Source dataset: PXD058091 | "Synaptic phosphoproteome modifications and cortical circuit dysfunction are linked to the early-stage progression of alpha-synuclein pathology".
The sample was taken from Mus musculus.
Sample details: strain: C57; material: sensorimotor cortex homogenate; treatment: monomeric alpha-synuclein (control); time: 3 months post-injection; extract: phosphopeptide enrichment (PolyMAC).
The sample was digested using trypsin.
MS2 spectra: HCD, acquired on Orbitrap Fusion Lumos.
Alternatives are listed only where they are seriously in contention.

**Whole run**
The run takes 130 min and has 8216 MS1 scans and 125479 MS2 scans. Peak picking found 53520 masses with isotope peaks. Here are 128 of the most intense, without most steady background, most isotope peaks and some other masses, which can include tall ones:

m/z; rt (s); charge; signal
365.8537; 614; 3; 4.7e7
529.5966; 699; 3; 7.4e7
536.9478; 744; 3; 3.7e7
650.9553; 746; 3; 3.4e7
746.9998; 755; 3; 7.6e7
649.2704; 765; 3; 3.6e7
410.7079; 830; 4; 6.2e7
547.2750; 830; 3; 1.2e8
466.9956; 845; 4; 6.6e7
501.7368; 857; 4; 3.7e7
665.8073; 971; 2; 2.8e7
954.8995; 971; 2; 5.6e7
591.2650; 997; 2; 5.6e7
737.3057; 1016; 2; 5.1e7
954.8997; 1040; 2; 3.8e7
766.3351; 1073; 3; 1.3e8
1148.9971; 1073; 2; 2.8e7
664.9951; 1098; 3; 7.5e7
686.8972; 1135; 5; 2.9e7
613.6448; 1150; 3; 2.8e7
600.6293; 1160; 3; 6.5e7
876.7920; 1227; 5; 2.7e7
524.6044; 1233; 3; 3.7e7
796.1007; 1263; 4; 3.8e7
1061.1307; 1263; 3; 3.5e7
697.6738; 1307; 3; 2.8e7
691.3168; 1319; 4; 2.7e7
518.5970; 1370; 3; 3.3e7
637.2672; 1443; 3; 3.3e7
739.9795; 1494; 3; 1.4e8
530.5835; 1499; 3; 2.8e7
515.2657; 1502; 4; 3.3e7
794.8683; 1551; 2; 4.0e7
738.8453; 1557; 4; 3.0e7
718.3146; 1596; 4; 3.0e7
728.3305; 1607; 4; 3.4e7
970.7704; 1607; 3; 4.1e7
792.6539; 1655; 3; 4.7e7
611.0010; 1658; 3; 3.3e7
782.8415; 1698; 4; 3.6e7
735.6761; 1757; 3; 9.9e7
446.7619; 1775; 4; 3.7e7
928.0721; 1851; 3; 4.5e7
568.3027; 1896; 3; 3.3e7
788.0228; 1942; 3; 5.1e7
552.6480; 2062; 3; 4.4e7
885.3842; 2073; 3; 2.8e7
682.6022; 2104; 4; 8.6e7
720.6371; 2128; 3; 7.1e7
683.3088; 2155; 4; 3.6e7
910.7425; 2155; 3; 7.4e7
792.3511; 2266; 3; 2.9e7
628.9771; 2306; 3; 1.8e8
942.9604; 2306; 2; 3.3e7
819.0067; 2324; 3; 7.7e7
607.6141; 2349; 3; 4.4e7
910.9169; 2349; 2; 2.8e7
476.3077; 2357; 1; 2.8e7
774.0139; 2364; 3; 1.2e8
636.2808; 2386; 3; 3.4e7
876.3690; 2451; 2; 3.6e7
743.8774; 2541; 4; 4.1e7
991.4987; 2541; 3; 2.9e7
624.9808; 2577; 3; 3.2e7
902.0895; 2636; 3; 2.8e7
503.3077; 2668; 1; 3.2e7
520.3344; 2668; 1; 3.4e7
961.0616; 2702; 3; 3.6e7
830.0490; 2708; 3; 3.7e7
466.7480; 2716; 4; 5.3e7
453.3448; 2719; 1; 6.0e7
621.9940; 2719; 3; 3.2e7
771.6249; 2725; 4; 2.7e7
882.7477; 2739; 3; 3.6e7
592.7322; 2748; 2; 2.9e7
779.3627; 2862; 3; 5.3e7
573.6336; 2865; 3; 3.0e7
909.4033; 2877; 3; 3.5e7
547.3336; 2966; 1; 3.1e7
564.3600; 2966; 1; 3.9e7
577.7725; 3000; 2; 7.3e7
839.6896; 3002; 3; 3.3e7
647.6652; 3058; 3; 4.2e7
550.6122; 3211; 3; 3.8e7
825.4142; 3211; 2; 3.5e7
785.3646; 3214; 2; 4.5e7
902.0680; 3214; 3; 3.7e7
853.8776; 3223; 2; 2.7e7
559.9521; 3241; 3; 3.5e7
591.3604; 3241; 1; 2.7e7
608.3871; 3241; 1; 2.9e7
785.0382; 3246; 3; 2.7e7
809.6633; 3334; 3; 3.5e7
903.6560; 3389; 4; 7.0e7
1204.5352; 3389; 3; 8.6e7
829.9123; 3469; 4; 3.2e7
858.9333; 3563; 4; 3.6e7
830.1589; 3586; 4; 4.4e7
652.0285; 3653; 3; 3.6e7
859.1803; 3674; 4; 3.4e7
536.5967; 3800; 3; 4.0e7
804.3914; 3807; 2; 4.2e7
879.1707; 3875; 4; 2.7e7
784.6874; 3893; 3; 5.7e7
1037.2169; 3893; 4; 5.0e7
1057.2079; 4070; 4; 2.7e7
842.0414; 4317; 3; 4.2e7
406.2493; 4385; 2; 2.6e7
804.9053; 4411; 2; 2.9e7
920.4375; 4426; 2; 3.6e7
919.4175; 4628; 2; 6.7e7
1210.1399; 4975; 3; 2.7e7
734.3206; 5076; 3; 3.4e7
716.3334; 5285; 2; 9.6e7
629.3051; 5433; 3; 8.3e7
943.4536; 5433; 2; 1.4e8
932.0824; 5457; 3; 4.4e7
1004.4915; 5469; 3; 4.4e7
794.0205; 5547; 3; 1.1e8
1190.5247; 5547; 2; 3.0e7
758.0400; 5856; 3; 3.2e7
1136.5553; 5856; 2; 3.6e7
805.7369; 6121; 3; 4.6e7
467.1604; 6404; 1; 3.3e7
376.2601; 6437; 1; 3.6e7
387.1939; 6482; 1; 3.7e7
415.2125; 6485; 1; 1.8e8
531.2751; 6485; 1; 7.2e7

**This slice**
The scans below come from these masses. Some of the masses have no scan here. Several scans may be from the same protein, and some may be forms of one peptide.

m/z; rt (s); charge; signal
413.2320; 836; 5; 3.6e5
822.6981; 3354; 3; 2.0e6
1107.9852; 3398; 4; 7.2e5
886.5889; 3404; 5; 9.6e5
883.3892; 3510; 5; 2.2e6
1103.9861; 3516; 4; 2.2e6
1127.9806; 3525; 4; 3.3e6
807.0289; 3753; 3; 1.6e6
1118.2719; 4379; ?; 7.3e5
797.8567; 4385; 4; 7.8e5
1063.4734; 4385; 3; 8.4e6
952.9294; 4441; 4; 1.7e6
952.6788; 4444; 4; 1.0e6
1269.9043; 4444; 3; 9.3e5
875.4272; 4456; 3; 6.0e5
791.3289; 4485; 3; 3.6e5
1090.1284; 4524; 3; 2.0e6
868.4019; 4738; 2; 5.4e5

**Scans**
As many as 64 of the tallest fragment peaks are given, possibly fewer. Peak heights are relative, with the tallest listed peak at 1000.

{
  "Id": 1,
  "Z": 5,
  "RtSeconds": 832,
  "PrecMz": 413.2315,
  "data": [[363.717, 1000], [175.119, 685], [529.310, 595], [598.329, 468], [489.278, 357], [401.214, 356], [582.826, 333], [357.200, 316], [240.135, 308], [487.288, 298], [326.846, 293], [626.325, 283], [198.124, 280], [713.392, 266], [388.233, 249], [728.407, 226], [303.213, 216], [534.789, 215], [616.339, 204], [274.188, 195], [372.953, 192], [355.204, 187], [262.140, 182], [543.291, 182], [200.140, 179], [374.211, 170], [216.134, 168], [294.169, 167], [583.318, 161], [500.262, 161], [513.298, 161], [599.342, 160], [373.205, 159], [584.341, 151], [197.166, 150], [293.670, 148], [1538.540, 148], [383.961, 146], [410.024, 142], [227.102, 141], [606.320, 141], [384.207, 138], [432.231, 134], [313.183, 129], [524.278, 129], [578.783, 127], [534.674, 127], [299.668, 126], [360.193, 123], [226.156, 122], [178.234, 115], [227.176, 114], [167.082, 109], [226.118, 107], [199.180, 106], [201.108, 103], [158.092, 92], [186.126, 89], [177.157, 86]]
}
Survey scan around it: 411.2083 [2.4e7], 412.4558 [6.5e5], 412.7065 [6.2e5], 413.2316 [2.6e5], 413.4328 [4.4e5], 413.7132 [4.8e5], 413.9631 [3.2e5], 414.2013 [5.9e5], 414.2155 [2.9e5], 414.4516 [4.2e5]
Top hit: KAKEPSEKPPEKPSKPER (very likely, 90%)
Interpreted peaks: {"y1-NH3": 158.092, "y1": 175.119, "b2": 200.140, "y3^2": 201.108, "y5-H2O^2": 299.668, "y6^2": 357.200, "y3": 401.214, "b9-H2O^2": 489.278, "y4": 529.310, "y10^2": 582.826, "y5-H2O": 598.329, "y5": 616.339, "y6": 713.392}

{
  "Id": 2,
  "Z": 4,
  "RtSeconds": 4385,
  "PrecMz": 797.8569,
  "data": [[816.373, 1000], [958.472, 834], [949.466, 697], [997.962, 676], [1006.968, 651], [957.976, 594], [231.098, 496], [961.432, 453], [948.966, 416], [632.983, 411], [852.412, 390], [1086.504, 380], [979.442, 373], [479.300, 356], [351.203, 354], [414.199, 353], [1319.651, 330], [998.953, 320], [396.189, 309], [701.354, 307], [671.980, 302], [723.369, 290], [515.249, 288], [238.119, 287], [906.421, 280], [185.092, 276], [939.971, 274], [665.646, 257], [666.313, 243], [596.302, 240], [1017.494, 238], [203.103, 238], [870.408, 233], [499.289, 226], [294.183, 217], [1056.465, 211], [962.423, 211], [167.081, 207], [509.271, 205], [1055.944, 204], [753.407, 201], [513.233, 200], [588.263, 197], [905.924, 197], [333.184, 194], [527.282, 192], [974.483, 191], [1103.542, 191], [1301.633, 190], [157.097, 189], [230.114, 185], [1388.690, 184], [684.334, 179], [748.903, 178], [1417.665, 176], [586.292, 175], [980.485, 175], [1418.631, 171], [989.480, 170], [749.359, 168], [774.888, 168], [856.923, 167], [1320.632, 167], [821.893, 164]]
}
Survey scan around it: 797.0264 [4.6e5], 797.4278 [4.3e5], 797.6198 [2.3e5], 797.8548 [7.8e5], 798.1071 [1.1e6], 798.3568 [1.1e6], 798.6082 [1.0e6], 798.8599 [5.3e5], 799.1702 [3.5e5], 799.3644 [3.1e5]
Top hit: TEATQGLDYVPS(ph)AGTIS(ph)PTSSLEEDKGFK (long shot, 15%); else TEATQGLDYVPSAGTIS(ph)PTS(ph)SLEEDKGFK (long shot, 15%); else TEATQGLDYVPSAGT(ph)IS(ph)PTSSLEEDKGFK (long shot, 10%); else TEATQGLDYVPSAGTIS(ph)PT(ph)SSLEEDKGFK (long shot, 10%)
The peaks do not settle the modification site.
Interpreted peaks, taking the likeliest candidate: {"a2": 203.103, "int(AGT)": 230.114, "b2": 231.098, "y2": 294.183, "y3": 351.203, "int(QGLD)": 414.199, "y4": 479.300, "b5-H2O": 513.233, "b6": 588.263, "b7": 701.354, "y6": 723.369, "b8": 816.373, "y7": 852.412, "b9-H2O": 961.432, "b9-NH3": 962.423, "b9": 979.442, "y19-H3PO4^2": 1006.968, "y19^2": 1055.944, "y12-H2O": 1319.651, "y12-NH3": 1320.632}

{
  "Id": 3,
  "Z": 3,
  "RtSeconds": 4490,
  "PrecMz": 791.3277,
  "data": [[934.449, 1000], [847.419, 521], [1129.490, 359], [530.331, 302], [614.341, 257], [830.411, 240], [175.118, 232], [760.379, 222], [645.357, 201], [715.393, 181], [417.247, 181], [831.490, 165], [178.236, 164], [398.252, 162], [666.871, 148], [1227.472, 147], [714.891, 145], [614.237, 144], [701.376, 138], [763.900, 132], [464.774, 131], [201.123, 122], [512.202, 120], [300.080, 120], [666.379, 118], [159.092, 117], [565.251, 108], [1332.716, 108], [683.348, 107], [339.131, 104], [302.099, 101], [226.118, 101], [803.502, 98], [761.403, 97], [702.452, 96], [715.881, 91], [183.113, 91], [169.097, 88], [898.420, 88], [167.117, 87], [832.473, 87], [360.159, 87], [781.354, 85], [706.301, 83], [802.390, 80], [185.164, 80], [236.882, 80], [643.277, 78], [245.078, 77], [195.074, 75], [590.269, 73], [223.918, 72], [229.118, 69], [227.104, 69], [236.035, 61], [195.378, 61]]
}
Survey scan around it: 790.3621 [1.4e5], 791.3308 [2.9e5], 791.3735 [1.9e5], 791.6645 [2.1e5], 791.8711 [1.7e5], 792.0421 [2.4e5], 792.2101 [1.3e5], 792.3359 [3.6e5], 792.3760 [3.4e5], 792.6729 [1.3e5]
Top hit: RQLS(ph)FSEDS(ph)DLSSDDILER (very likely, 95%)
Interpreted peaks: {"y1": 175.118, "int(LS-H2O)": 183.113, "int(LS)": 201.123, "int(DL)": 229.118, "int(ED)": 245.078, "b3": 398.252, "y3": 417.247, "y4": 530.331, "b4": 565.251, "b10-H3PO4^2": 614.237, "b5-H3PO4": 614.341, "y5": 645.357, "b6-H3PO4": 701.376, "y6": 760.379, "b7-H3PO4": 830.411, "y7": 847.419, "y8": 934.449, "b10-H3PO4": 1227.472}

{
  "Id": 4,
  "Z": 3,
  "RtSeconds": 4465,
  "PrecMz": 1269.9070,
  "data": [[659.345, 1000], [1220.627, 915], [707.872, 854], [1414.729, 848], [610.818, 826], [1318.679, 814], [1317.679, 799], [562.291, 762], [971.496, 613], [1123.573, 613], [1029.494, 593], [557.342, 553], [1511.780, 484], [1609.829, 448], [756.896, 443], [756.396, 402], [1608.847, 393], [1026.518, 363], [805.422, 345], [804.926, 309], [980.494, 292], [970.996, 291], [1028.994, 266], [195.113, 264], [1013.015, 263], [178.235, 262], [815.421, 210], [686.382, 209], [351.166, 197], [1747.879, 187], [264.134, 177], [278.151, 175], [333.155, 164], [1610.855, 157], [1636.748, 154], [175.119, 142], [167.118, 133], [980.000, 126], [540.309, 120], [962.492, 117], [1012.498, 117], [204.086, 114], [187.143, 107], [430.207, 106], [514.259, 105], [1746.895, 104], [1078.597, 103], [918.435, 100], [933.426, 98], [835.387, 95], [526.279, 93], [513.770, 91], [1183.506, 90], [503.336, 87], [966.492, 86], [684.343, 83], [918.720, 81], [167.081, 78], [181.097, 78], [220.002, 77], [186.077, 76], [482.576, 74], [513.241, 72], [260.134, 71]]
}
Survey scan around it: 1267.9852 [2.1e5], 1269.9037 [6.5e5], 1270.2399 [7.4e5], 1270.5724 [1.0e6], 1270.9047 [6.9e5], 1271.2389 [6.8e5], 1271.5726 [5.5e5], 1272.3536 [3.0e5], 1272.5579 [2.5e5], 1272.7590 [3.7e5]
Top hit: T(ph)LGSQSFNTSDSTMLTPPSS(ph)PPPPPPPNEEPATLR (long shot, 20%); else TLGSQS(ph)FNTSDSTMLTPPSS(ph)PPPPPPPNEEPATLR (long shot, 10%); else TLGSQSFNTSDSTMLT(ph)PPSS(ph)PPPPPPPNEEPATLR (long shot, 10%); else TLGS(ph)QSFNTSDSTMLTPPSS(ph)PPPPPPPNEEPATLR (long shot, 10%)
The peaks do not settle the modification site.
Interpreted peaks, taking the likeliest candidate: {"int(PP-CO)": 167.118, "y1": 175.119, "int(PP)": 195.113, "y9^2": 513.770, "y5-NH3": 540.309, "y5": 557.342, "y10^2": 562.291, "y11^2": 610.818, "y12^2": 659.345, "y6": 686.382, "y13^2": 707.872, "y14^2": 756.396, "y14^2 M+1": 756.896, "y15^2": 804.926, "y15^2 M+1": 805.422, "y7": 815.421, "b9-H3PO4": 918.435, "y19-H3PO4^2": 980.000, "y19-H3PO4^2 M+1": 980.494, "y9": 1026.518, "y19^2": 1028.994, "y19^2 M+1": 1029.494, "y10": 1123.573, "y11": 1220.627, "y12": 1317.679, "y12 M+1": 1318.679, "y13": 1414.729, "y14": 1511.780, "y15": 1608.847}

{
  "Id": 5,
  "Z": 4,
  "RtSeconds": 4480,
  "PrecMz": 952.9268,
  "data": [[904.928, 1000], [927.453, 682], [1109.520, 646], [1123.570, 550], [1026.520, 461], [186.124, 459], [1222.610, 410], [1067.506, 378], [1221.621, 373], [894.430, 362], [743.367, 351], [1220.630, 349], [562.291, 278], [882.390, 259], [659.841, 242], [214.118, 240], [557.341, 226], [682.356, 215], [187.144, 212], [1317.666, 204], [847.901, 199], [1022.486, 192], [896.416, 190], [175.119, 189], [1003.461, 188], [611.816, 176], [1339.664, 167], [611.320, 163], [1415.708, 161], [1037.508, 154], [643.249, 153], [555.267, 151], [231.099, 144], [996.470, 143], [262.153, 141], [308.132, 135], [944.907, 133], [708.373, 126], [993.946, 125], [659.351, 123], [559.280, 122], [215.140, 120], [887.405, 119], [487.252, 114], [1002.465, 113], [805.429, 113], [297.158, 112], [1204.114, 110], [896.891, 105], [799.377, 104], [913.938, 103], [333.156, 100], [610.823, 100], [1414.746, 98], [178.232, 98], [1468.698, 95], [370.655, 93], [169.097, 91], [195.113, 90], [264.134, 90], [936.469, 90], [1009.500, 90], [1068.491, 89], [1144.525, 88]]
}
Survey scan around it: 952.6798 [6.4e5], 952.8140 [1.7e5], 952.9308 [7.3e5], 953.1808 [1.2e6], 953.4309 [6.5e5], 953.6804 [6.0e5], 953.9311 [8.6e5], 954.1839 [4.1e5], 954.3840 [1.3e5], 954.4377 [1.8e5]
Top hit: TLGSQSFNTSDSTMLT(ph)PPSS(ph)PPPPPPPNEEPATLR isolated at M+1 (long shot, 10%); else TLGSQS(ph)FNTSDSTMLTPPSS(ph)PPPPPPPNEEPATLR isolated at M+1 (long shot, 10%); else TLGSQS(ph)FNTSDSTMLT(ph)PPSSPPPPPPPNEEPATLR isolated at M+1 (long shot, 5%); else TLGSQSFNTS(ph)DSTMLTPPSS(ph)PPPPPPPNEEPATLR isolated at M+1 (long shot, 5%)
The peaks do not settle the modification site.
Interpreted peaks, taking the likeliest candidate: {"y1": 175.119, "y3-H2O^2": 186.124, "a2": 187.144, "b2": 215.140, "b5": 487.252, "y5": 557.341, "y10^2": 562.291, "y11^2": 610.823, "y11^2 M+1": 611.320, "y11^2 M+2": 611.816, "int(PPSS(ph)PP)": 643.249, "y12^2": 659.351, "y9-NH3": 1009.500, "y9": 1026.520, "y10": 1123.570, "y11": 1220.630, "y12": 1317.666, "y13": 1414.746}

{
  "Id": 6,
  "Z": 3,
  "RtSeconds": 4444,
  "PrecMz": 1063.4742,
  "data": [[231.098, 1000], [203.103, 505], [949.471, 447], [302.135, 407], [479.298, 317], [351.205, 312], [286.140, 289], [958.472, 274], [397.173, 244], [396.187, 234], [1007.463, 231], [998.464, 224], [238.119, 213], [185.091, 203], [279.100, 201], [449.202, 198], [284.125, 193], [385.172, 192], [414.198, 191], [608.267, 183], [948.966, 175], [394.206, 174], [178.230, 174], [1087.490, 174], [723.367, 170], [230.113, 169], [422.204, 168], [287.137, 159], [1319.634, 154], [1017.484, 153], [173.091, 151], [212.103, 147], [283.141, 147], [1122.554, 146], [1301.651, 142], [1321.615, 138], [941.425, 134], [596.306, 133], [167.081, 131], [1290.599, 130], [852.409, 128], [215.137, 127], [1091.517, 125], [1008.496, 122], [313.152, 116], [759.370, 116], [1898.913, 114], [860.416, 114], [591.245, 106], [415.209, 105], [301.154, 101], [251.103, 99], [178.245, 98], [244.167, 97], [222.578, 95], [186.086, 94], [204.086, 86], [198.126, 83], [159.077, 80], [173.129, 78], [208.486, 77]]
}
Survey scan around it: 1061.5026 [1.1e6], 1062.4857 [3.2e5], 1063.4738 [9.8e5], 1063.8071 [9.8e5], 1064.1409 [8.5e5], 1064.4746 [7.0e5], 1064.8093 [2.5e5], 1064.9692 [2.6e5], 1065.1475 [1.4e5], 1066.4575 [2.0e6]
Top hit: TEATQGLDYVPSAGTIS(ph)PTS(ph)SLEEDKGFK (long shot, 25%); else TEATQGLDYVPSAGTIS(ph)PTSS(ph)LEEDKGFK (long shot, 20%); else TEATQGLDYVPSAGTIS(ph)PT(ph)SSLEEDKGFK (long shot, 10%)
The peaks do not settle the modification site.
Interpreted peaks, taking the likeliest candidate: {"a2": 203.103, "int(AGT-H2O)": 212.103, "int(AGT)": 230.113, "b2": 231.098, "b3-H2O": 284.125, "int(GLD)": 286.140, "int(TQG)": 287.137, "b3": 302.135, "int(PSAG)": 313.152, "y3": 351.205, "b4-H2O": 385.172, "int(QGLD)": 414.198, "int(GLDY)": 449.202, "y4": 479.298, "y6": 723.367, "y7": 852.409}

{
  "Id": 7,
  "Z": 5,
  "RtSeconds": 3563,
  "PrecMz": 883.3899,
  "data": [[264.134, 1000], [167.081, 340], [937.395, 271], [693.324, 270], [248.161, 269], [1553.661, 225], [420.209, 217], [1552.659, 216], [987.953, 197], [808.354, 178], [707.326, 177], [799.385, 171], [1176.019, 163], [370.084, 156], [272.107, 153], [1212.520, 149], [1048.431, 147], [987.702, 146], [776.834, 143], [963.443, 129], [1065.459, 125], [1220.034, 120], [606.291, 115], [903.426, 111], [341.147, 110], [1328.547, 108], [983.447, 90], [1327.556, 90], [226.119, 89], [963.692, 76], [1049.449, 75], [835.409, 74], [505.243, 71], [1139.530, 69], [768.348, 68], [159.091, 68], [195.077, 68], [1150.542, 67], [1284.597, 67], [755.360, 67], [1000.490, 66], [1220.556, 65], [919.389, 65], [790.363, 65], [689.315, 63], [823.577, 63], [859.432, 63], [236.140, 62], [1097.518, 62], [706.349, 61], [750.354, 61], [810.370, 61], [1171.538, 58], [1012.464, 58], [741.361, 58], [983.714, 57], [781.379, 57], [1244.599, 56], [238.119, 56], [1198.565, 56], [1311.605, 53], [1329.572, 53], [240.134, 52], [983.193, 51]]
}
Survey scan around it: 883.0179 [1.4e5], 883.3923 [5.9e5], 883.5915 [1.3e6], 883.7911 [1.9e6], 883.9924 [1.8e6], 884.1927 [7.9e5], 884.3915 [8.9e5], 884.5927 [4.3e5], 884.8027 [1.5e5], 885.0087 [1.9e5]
Top hit: MAS(ph)PPPSGPPSAAHTPFHQSPVEEKSEPQDFQEDSWGDTK (likely, 75%); else MASPPPSGPPSAAHTPFHQS(ph)PVEEKSEPQDFQEDSWGDTK (long shot, 5%)
The peaks do not settle the modification site.
Interpreted peaks, taking the likeliest candidate: {"immonium W": 159.091, "y2": 248.161, "b3-H3PO4": 272.107, "int(PQD)": 341.147, "b3": 370.084, "y4": 420.209, "y5": 606.291, "y6": 693.324, "b8-H3PO4": 707.326, "y13^2": 776.834, "y7": 808.354, "y8-H2O": 919.389, "y8": 937.395, "y9-NH3": 1048.431, "y9": 1065.459, "y20^2": 1176.019, "y10": 1212.520, "y11": 1327.556, "y13": 1552.659, "y13 M+1": 1553.661}

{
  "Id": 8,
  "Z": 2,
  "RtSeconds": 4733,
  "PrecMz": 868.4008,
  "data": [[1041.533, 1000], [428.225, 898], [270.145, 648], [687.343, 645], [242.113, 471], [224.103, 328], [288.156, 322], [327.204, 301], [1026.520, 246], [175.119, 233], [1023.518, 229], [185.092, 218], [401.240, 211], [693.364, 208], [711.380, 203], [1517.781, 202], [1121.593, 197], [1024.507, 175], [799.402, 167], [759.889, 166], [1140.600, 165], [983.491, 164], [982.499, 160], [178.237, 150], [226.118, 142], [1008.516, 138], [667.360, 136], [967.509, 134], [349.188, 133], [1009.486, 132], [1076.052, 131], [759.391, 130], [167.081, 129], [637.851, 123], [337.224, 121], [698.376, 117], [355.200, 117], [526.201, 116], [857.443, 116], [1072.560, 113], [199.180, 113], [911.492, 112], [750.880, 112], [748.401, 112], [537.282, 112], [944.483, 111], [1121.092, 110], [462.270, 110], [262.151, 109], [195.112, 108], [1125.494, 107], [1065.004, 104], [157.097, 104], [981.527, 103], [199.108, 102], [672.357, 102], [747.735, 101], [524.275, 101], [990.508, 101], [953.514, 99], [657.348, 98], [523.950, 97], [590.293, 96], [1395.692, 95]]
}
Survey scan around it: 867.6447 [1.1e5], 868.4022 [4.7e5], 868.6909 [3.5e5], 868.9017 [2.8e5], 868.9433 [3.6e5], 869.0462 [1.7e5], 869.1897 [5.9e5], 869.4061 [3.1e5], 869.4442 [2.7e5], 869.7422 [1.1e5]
Top hit: SSLLLDT(ph)VTSIPS(ph)SR (toss-up, 60%); else SSLLLDTVT(ph)SIPS(ph)SR (long shot, 10%); else SSLLLDTVTS(ph)IPS(ph)SR (long shot, 5%); else SSLLLDT(ph)VTSIPSS(ph)R (long shot, 5%)
The peaks do not settle the modification site.
Interpreted peaks, taking the likeliest candidate: {"y1": 175.119, "y2": 262.151, "b3-H2O": 270.145, "b3": 288.156, "b4": 401.240, "y4-H3PO4": 428.225, "y4": 526.201}

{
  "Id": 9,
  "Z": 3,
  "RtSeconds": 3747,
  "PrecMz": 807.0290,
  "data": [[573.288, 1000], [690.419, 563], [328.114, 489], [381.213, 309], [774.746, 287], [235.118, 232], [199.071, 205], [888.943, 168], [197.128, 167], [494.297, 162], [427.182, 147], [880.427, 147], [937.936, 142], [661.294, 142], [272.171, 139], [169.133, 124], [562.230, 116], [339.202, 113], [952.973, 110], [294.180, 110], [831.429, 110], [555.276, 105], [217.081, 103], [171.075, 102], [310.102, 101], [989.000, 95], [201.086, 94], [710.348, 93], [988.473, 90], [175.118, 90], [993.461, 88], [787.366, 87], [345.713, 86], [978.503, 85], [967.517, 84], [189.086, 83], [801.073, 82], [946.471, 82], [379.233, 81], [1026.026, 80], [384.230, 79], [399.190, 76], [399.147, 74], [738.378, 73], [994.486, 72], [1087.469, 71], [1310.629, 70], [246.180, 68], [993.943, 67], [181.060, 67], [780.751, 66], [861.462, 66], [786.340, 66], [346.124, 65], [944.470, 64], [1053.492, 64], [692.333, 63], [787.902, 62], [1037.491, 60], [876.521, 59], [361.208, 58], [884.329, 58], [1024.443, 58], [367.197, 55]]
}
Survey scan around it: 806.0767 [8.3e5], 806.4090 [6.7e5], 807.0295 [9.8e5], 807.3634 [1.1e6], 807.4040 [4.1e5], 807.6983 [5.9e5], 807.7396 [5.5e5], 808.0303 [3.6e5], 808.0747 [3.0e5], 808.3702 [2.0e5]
Top hit: ESEAQDSVS(ph)RGSDDSVPVISFK (toss-up, 50%); else ESEAQDSVSRGS(ph)DDSVPVISFK (toss-up, 45%)
The peaks do not settle the modification site.
Interpreted peaks, taking the likeliest candidate: {"int(VP-CO)": 169.133, "a2": 189.086, "int(VP)": 197.128, "b2-H2O": 199.071, "int(EA)": 201.086, "b2": 217.081, "y2": 294.180, "b3-H2O": 328.114, "y6^2": 345.713, "b3": 346.124, "y3": 381.213, "b4-H2O": 399.147, "int(DSVP)": 399.190, "y4": 494.297, "y6": 690.419, "y14-H3PO4^2": 738.378, "y14^2": 787.366, "y15-H3PO4^2": 787.902, "y16-H3PO4^2": 831.429, "y8": 876.521, "y16^2": 880.427, "y17-H3PO4^2": 888.943, "y17^2": 937.936, "y18-H3PO4^2": 952.973}

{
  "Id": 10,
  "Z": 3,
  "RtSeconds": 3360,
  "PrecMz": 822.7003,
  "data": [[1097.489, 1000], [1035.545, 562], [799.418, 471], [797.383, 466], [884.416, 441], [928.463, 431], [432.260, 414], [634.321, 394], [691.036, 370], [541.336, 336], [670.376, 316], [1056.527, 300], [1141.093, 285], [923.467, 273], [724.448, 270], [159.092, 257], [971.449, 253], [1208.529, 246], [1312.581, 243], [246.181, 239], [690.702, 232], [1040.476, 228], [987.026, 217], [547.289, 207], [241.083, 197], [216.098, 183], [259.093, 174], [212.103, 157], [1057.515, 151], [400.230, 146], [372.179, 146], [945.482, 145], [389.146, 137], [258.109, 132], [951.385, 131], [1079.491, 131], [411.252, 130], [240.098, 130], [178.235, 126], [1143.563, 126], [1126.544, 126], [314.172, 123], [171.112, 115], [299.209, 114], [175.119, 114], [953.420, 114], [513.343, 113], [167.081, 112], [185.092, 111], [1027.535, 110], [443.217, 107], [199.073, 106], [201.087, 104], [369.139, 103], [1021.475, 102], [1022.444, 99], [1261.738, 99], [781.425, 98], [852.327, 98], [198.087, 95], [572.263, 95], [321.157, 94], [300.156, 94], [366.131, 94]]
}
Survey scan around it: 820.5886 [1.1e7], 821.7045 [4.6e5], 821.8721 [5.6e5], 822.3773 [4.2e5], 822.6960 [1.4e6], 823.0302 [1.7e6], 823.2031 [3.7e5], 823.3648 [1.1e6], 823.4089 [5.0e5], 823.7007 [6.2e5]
Top hit: KVAELEEEQSQGS(ph)SSYSDWVK (near certain, 98%)
Interpreted peaks: {"immonium W": 159.092, "int(VA)": 171.112, "int(QS-H2O)": 198.087, "int(AE)": 201.087, "int(QS)": 216.098, "int(EQ-H2O)": 240.098, "int(EE-H2O)": 241.083, "y2": 246.181, "int(EQ)": 258.109, "int(EE)": 259.093, "b3": 299.209, "int(VAE)": 300.156, "int(AEL)": 314.172, "int(YSD)": 366.131, "int(ELE)": 372.179, "int(SDW)": 389.146, "y3": 432.260, "int(AELE)": 443.217, "a5": 513.343, "b5": 541.336, "y4": 547.289, "y5": 634.321, "b6": 670.376, "y6": 797.383, "b7": 799.418, "y7": 884.416, "b8": 928.463, "b17-H2O^2": 951.385, "y8": 971.449, "y9-H3PO4": 1040.476, "b9": 1056.527, "y10-H3PO4": 1097.489, "b10": 1143.563, "y12-H3PO4": 1312.581}

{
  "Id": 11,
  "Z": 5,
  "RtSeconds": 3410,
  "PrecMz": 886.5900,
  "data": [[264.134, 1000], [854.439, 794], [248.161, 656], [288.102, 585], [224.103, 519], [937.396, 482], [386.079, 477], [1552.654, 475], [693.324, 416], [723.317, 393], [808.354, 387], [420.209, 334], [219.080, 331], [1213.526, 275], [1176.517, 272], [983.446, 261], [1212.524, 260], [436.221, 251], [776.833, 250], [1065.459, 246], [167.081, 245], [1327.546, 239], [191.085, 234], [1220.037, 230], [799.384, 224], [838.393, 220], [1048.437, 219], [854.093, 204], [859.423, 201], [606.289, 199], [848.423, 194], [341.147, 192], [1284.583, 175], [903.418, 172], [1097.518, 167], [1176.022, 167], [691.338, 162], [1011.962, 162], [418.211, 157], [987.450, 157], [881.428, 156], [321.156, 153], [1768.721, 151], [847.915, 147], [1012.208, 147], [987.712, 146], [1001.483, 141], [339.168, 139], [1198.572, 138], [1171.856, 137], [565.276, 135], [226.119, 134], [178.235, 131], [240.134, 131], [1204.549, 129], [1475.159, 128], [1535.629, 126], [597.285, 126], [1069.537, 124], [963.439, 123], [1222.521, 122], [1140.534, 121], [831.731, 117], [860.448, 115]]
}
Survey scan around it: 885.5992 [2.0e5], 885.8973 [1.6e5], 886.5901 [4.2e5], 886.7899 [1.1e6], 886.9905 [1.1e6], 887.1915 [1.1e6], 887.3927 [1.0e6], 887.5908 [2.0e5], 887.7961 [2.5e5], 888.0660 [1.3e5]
Top hit: M(ox)AS(ph)PPPSGPPSAAHTPFHQSPVEEKSEPQDFQEDSWGDTK (very likely, 85%)
Interpreted peaks: {"a2": 191.085, "b2": 219.080, "int(PQ)": 226.119, "y2": 248.161, "b3-H3PO4": 288.102, "int(PPSG)": 339.168, "int(PQD)": 341.147, "b3": 386.079, "y4": 420.209, "int(PPPSG)": 436.221, "int(PSAAHT)": 565.276, "y5": 606.289, "y6": 693.324, "b8-H3PO4": 723.317, "y13^2": 776.833, "y7": 808.354, "y8": 937.396, "y9-NH3": 1048.437, "y9": 1065.459, "y20^2": 1176.022, "y20^2 M+1": 1176.517, "y10": 1212.524, "y10 M+1": 1213.526, "y11": 1327.546, "y13-NH3": 1535.629, "y13": 1552.654, "y15": 1768.721}

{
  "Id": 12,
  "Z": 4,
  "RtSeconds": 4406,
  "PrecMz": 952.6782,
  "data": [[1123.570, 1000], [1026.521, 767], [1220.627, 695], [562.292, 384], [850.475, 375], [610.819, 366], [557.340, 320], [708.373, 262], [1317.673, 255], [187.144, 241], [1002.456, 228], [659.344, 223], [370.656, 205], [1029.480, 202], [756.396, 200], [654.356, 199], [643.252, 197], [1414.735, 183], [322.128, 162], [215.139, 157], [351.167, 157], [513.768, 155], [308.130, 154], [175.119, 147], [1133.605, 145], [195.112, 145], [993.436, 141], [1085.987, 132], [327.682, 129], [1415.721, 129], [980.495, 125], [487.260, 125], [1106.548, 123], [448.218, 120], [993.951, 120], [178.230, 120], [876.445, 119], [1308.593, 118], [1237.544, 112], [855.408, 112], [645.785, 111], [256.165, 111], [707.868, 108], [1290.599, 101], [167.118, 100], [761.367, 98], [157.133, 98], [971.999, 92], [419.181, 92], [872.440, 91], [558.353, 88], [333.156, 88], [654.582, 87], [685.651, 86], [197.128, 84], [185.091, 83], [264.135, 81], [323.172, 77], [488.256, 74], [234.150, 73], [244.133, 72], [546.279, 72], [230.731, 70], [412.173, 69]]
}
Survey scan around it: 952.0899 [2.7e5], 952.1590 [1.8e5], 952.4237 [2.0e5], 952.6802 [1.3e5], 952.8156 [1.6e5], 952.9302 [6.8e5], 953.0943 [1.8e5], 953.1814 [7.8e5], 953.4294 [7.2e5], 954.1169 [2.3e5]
Top hit: unknown

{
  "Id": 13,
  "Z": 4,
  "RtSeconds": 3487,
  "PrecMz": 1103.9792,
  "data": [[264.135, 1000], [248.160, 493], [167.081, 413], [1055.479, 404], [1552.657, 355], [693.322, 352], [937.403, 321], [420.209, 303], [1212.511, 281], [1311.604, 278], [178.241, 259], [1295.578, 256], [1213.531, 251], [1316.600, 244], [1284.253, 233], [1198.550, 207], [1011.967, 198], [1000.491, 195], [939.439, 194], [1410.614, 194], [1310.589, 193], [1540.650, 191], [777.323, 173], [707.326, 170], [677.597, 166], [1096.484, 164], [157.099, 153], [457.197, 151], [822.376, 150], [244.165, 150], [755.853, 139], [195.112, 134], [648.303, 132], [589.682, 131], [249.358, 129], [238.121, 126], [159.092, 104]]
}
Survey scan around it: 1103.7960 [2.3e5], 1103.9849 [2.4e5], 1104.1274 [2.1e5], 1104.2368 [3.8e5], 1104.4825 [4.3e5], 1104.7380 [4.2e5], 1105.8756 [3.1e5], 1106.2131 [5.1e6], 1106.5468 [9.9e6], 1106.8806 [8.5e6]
Top hit: MAS(ph)PPPSGPPSAAHTPFHQSPVEEKSEPQDFQEDSWGDTK (long shot, 20%); else MASPPPSGPPSAAHT(ph)PFHQSPVEEKSEPQDFQEDSWGDTK (long shot, 15%); else MASPPPSGPPSAAHTPFHQS(ph)PVEEKSEPQDFQEDSWGDTK (long shot, 10%); else MASPPPS(ph)GPPSAAHTPFHQSPVEEKSEPQDFQEDSWGDTK (long shot, 5%)
The peaks do not settle the modification site.
Interpreted peaks, taking the likeliest candidate: {"immonium W": 159.092, "y2": 248.160, "y4": 420.209, "y6": 693.322, "b8-H3PO4": 707.326, "y8": 937.403, "b19-H3PO4^2": 939.439, "y10": 1212.511, "y13": 1552.657}

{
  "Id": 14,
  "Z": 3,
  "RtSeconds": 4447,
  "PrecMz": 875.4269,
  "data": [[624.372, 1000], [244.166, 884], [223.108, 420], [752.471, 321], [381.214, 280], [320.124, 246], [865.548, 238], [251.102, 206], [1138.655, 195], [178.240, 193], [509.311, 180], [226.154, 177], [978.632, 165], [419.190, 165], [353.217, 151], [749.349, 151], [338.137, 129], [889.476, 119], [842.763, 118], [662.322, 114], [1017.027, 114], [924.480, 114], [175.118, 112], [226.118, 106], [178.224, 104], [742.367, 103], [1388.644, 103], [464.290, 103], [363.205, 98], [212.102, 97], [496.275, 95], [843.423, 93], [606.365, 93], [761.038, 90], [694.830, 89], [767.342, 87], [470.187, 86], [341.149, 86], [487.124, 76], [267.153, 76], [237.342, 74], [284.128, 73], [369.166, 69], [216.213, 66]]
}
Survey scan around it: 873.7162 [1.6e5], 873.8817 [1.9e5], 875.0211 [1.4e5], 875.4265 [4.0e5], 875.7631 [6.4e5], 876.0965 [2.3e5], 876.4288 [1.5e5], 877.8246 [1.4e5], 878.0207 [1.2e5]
Top hit: SYSVDKS(ph)PQDEGLC(cam)LLKPPSVPK (very likely, 85%)
Interpreted peaks: {"a2": 223.108, "int(PQ)": 226.118, "y2-H2O": 226.154, "y2": 244.166, "b2": 251.102, "b3-H2O": 320.124, "b3": 338.137, "int(PPSV)": 381.214, "b4-H2O": 419.190, "int(PQDE)": 470.187, "y5-H2O": 509.311, "y6-H2O": 606.365, "y6": 624.372, "b6-H2O": 662.322, "b7-H3PO4": 749.349, "y7": 752.471, "precursor-H3PO4^3": 842.763, "y8": 865.548, "y16^2": 889.476, "y9": 978.632, "y10": 1138.655, "b13-H3PO4": 1388.644}

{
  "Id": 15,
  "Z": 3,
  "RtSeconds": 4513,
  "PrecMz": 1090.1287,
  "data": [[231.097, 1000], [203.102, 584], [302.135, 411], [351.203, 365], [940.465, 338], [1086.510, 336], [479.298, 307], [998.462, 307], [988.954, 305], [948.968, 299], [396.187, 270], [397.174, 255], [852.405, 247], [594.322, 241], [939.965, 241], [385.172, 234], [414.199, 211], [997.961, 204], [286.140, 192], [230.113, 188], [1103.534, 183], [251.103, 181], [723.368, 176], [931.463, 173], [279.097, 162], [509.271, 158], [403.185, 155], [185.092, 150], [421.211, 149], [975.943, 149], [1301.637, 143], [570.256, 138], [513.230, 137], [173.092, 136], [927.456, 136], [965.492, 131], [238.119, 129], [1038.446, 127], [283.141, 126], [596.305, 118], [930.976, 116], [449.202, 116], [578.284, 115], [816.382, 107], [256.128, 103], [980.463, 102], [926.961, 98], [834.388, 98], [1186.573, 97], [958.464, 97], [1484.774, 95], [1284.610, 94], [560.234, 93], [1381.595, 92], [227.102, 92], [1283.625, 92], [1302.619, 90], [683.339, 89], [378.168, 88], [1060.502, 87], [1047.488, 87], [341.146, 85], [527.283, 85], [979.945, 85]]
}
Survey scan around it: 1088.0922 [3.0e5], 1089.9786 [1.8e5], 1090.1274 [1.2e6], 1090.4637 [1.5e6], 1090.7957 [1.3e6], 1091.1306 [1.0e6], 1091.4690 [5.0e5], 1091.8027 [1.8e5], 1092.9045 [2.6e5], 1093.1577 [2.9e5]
Top hit: TEATQGLDYVPSAGTIS(ph)PT(ph)S(ph)SLEEDKGFK (long shot, 10%); else TEATQGLDYVPS(ph)AGTIS(ph)PTS(ph)SLEEDKGFK (long shot, 10%); else TEATQGLDYVPSAGTIS(ph)PT(ph)SS(ph)LEEDKGFK (long shot, 5%); else TEATQGLDYVPS(ph)AGT(ph)IS(ph)PTSSLEEDKGFK (long shot, 5%)
The peaks do not settle the modification site.
Interpreted peaks, taking the likeliest candidate: {"a2": 203.102, "int(AGT)": 230.113, "b2": 231.097, "int(PSA-H2O)": 238.119, "int(PSA)": 256.128, "int(GLD)": 286.140, "b3": 302.135, "y3": 351.203, "int(DYV)": 378.168, "b4-H2O": 385.172, "b4": 403.185, "int(QGLD)": 414.199, "int(GLDY)": 449.202, "y4": 479.298, "b5-H2O": 513.230, "int(PSAGTI)": 527.283, "b6-H2O": 570.256, "y5": 594.322, "b7-H2O": 683.339, "y6": 723.368, "b8": 816.382, "y7": 852.405, "y8": 965.492, "b10-H2O": 1060.502}

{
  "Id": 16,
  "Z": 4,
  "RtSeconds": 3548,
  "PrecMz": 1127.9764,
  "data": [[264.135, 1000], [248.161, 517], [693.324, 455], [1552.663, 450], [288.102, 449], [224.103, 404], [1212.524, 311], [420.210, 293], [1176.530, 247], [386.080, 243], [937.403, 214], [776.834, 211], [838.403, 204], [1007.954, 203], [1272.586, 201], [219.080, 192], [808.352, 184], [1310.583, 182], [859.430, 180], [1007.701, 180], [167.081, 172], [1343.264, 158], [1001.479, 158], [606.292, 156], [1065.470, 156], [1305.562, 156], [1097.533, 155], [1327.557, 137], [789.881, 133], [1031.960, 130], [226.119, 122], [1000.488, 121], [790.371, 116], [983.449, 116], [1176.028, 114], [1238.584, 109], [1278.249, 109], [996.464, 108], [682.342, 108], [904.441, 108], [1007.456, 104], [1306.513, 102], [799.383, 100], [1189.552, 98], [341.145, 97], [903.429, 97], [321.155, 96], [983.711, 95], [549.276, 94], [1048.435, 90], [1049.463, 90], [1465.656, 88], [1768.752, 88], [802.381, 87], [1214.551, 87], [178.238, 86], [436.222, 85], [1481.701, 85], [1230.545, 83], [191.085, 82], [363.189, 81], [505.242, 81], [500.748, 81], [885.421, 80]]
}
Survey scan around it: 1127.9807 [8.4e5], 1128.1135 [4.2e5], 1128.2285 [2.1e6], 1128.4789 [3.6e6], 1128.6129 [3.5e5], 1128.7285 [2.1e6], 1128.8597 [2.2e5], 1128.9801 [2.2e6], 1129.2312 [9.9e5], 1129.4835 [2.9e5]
Compared with scan 11, the neutral mass is about 79.96 Da heavier. Recurring here: scan 11's y7, y8, y10, y11, y13, y13^2, y15 and y20^2.
Top hit: M(ox)AS(ph)PPPSGPPSAAHTPFHQS(ph)PVEEKSEPQDFQEDSWGDTK (toss-up, 50%); else M(ox)AS(ph)PPPSGPPSAAHT(ph)PFHQSPVEEKSEPQDFQEDSWGDTK (long shot, 20%); else M(ox)AS(ph)PPPS(ph)GPPSAAHTPFHQSPVEEKSEPQDFQEDSWGDTK (long shot, 10%); else M(ox)AS(ph)PPPSGPPS(ph)AAHTPFHQSPVEEKSEPQDFQEDSWGDTK (long shot, 5%)
The peaks do not settle the modification site.
Interpreted peaks, taking the likeliest candidate: {"a2": 191.085, "b2": 219.080, "int(PQ)": 226.119, "y2": 248.161, "b3-H3PO4": 288.102, "int(PQD)": 341.145, "y3": 363.189, "b3": 386.080, "y4": 420.210, "int(PPPSG)": 436.222, "y5": 606.292, "y6": 693.324, "y13^2": 776.834, "y7": 808.352, "y8": 937.403, "y9-NH3": 1048.435, "y20^2": 1176.028, "y20^2 M+1": 1176.530, "y10": 1212.524, "y35^3": 1310.583, "y11": 1327.557, "b16-H3PO4": 1481.701, "y13": 1552.663, "y15": 1768.752}

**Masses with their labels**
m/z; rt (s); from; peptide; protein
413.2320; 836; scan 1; KAKEPSEKPPEKPSKPER; Map1a
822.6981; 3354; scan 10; KVAELEEEQSQGS(ph)SSYSDWVK; Map1a
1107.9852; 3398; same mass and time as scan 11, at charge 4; M(ox)AS(ph)PPPSGPPSAAHTPFHQSPVEEKSEPQDFQEDSWGDTK; Map1a
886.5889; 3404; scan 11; M(ox)AS(ph)PPPSGPPSAAHTPFHQSPVEEKSEPQDFQEDSWGDTK; Map1a
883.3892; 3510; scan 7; MAS(ph)PPPSGPPSAAHTPFHQSPVEEKSEPQDFQEDSWGDTK (uncertain); Map1a, if the peptide is right
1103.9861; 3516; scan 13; MAS(ph)PPPSGPPSAAHTPFHQSPVEEKSEPQDFQEDSWGDTK (only a guess); Map1a, if the peptide is right
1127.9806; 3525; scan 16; M(ox)AS(ph)PPPSGPPSAAHTPFHQS(ph)PVEEKSEPQDFQEDSWGDTK (site uncertain); Map1a
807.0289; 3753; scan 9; ESEAQDSVS(ph)RGSDDSVPVISFK (site uncertain); Rps6kc1
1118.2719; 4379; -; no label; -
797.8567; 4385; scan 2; TEATQGLDYVPS(ph)AGTIS(ph)PTSSLEEDKGFK (only a guess); Map1a, if the peptide is right
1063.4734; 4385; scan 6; TEATQGLDYVPSAGTIS(ph)PTS(ph)SLEEDKGFK (only a guess); Map1a, if the peptide is right
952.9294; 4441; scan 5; TLGSQSFNTSDSTMLT(ph)PPSS(ph)PPPPPPPNEEPATLR isolated at M+1 (only a guess); Mical3, if the peptide is right
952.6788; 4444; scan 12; no label; -
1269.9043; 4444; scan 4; T(ph)LGSQSFNTSDSTMLTPPSS(ph)PPPPPPPNEEPATLR (only a guess); Mical3, if the peptide is right
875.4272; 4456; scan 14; SYSVDKS(ph)PQDEGLC(cam)LLKPPSVPK; Mical3
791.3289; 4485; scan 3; RQLS(ph)FSEDS(ph)DLSSDDILER; Mical3
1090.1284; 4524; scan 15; TEATQGLDYVPSAGTIS(ph)PT(ph)S(ph)SLEEDKGFK (only a guess); Map1a, if the peptide is right
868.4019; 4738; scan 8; SSLLLDT(ph)VTSIPS(ph)SR (site uncertain); Map1a

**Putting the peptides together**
- Scans 1, 8, 10, 11 and 16: 4 peptides of Microtubule-associated protein 1A (Map1a, Q9QYR6). These scans cover residues 105-125, 362-379, 864-878 and 989-1028 of its 2776 residues. Scans 2, 6, 7, 13 and 15 may belong here too.
- Scans 3 and 14: 2 peptides of [F-actin]-monooxygenase MICAL3 (Mical3, Q8CJ19). These scans cover residues 1363-1385 and 1780-1798 of its 1993 residues. Scans 4 and 5 may belong here too.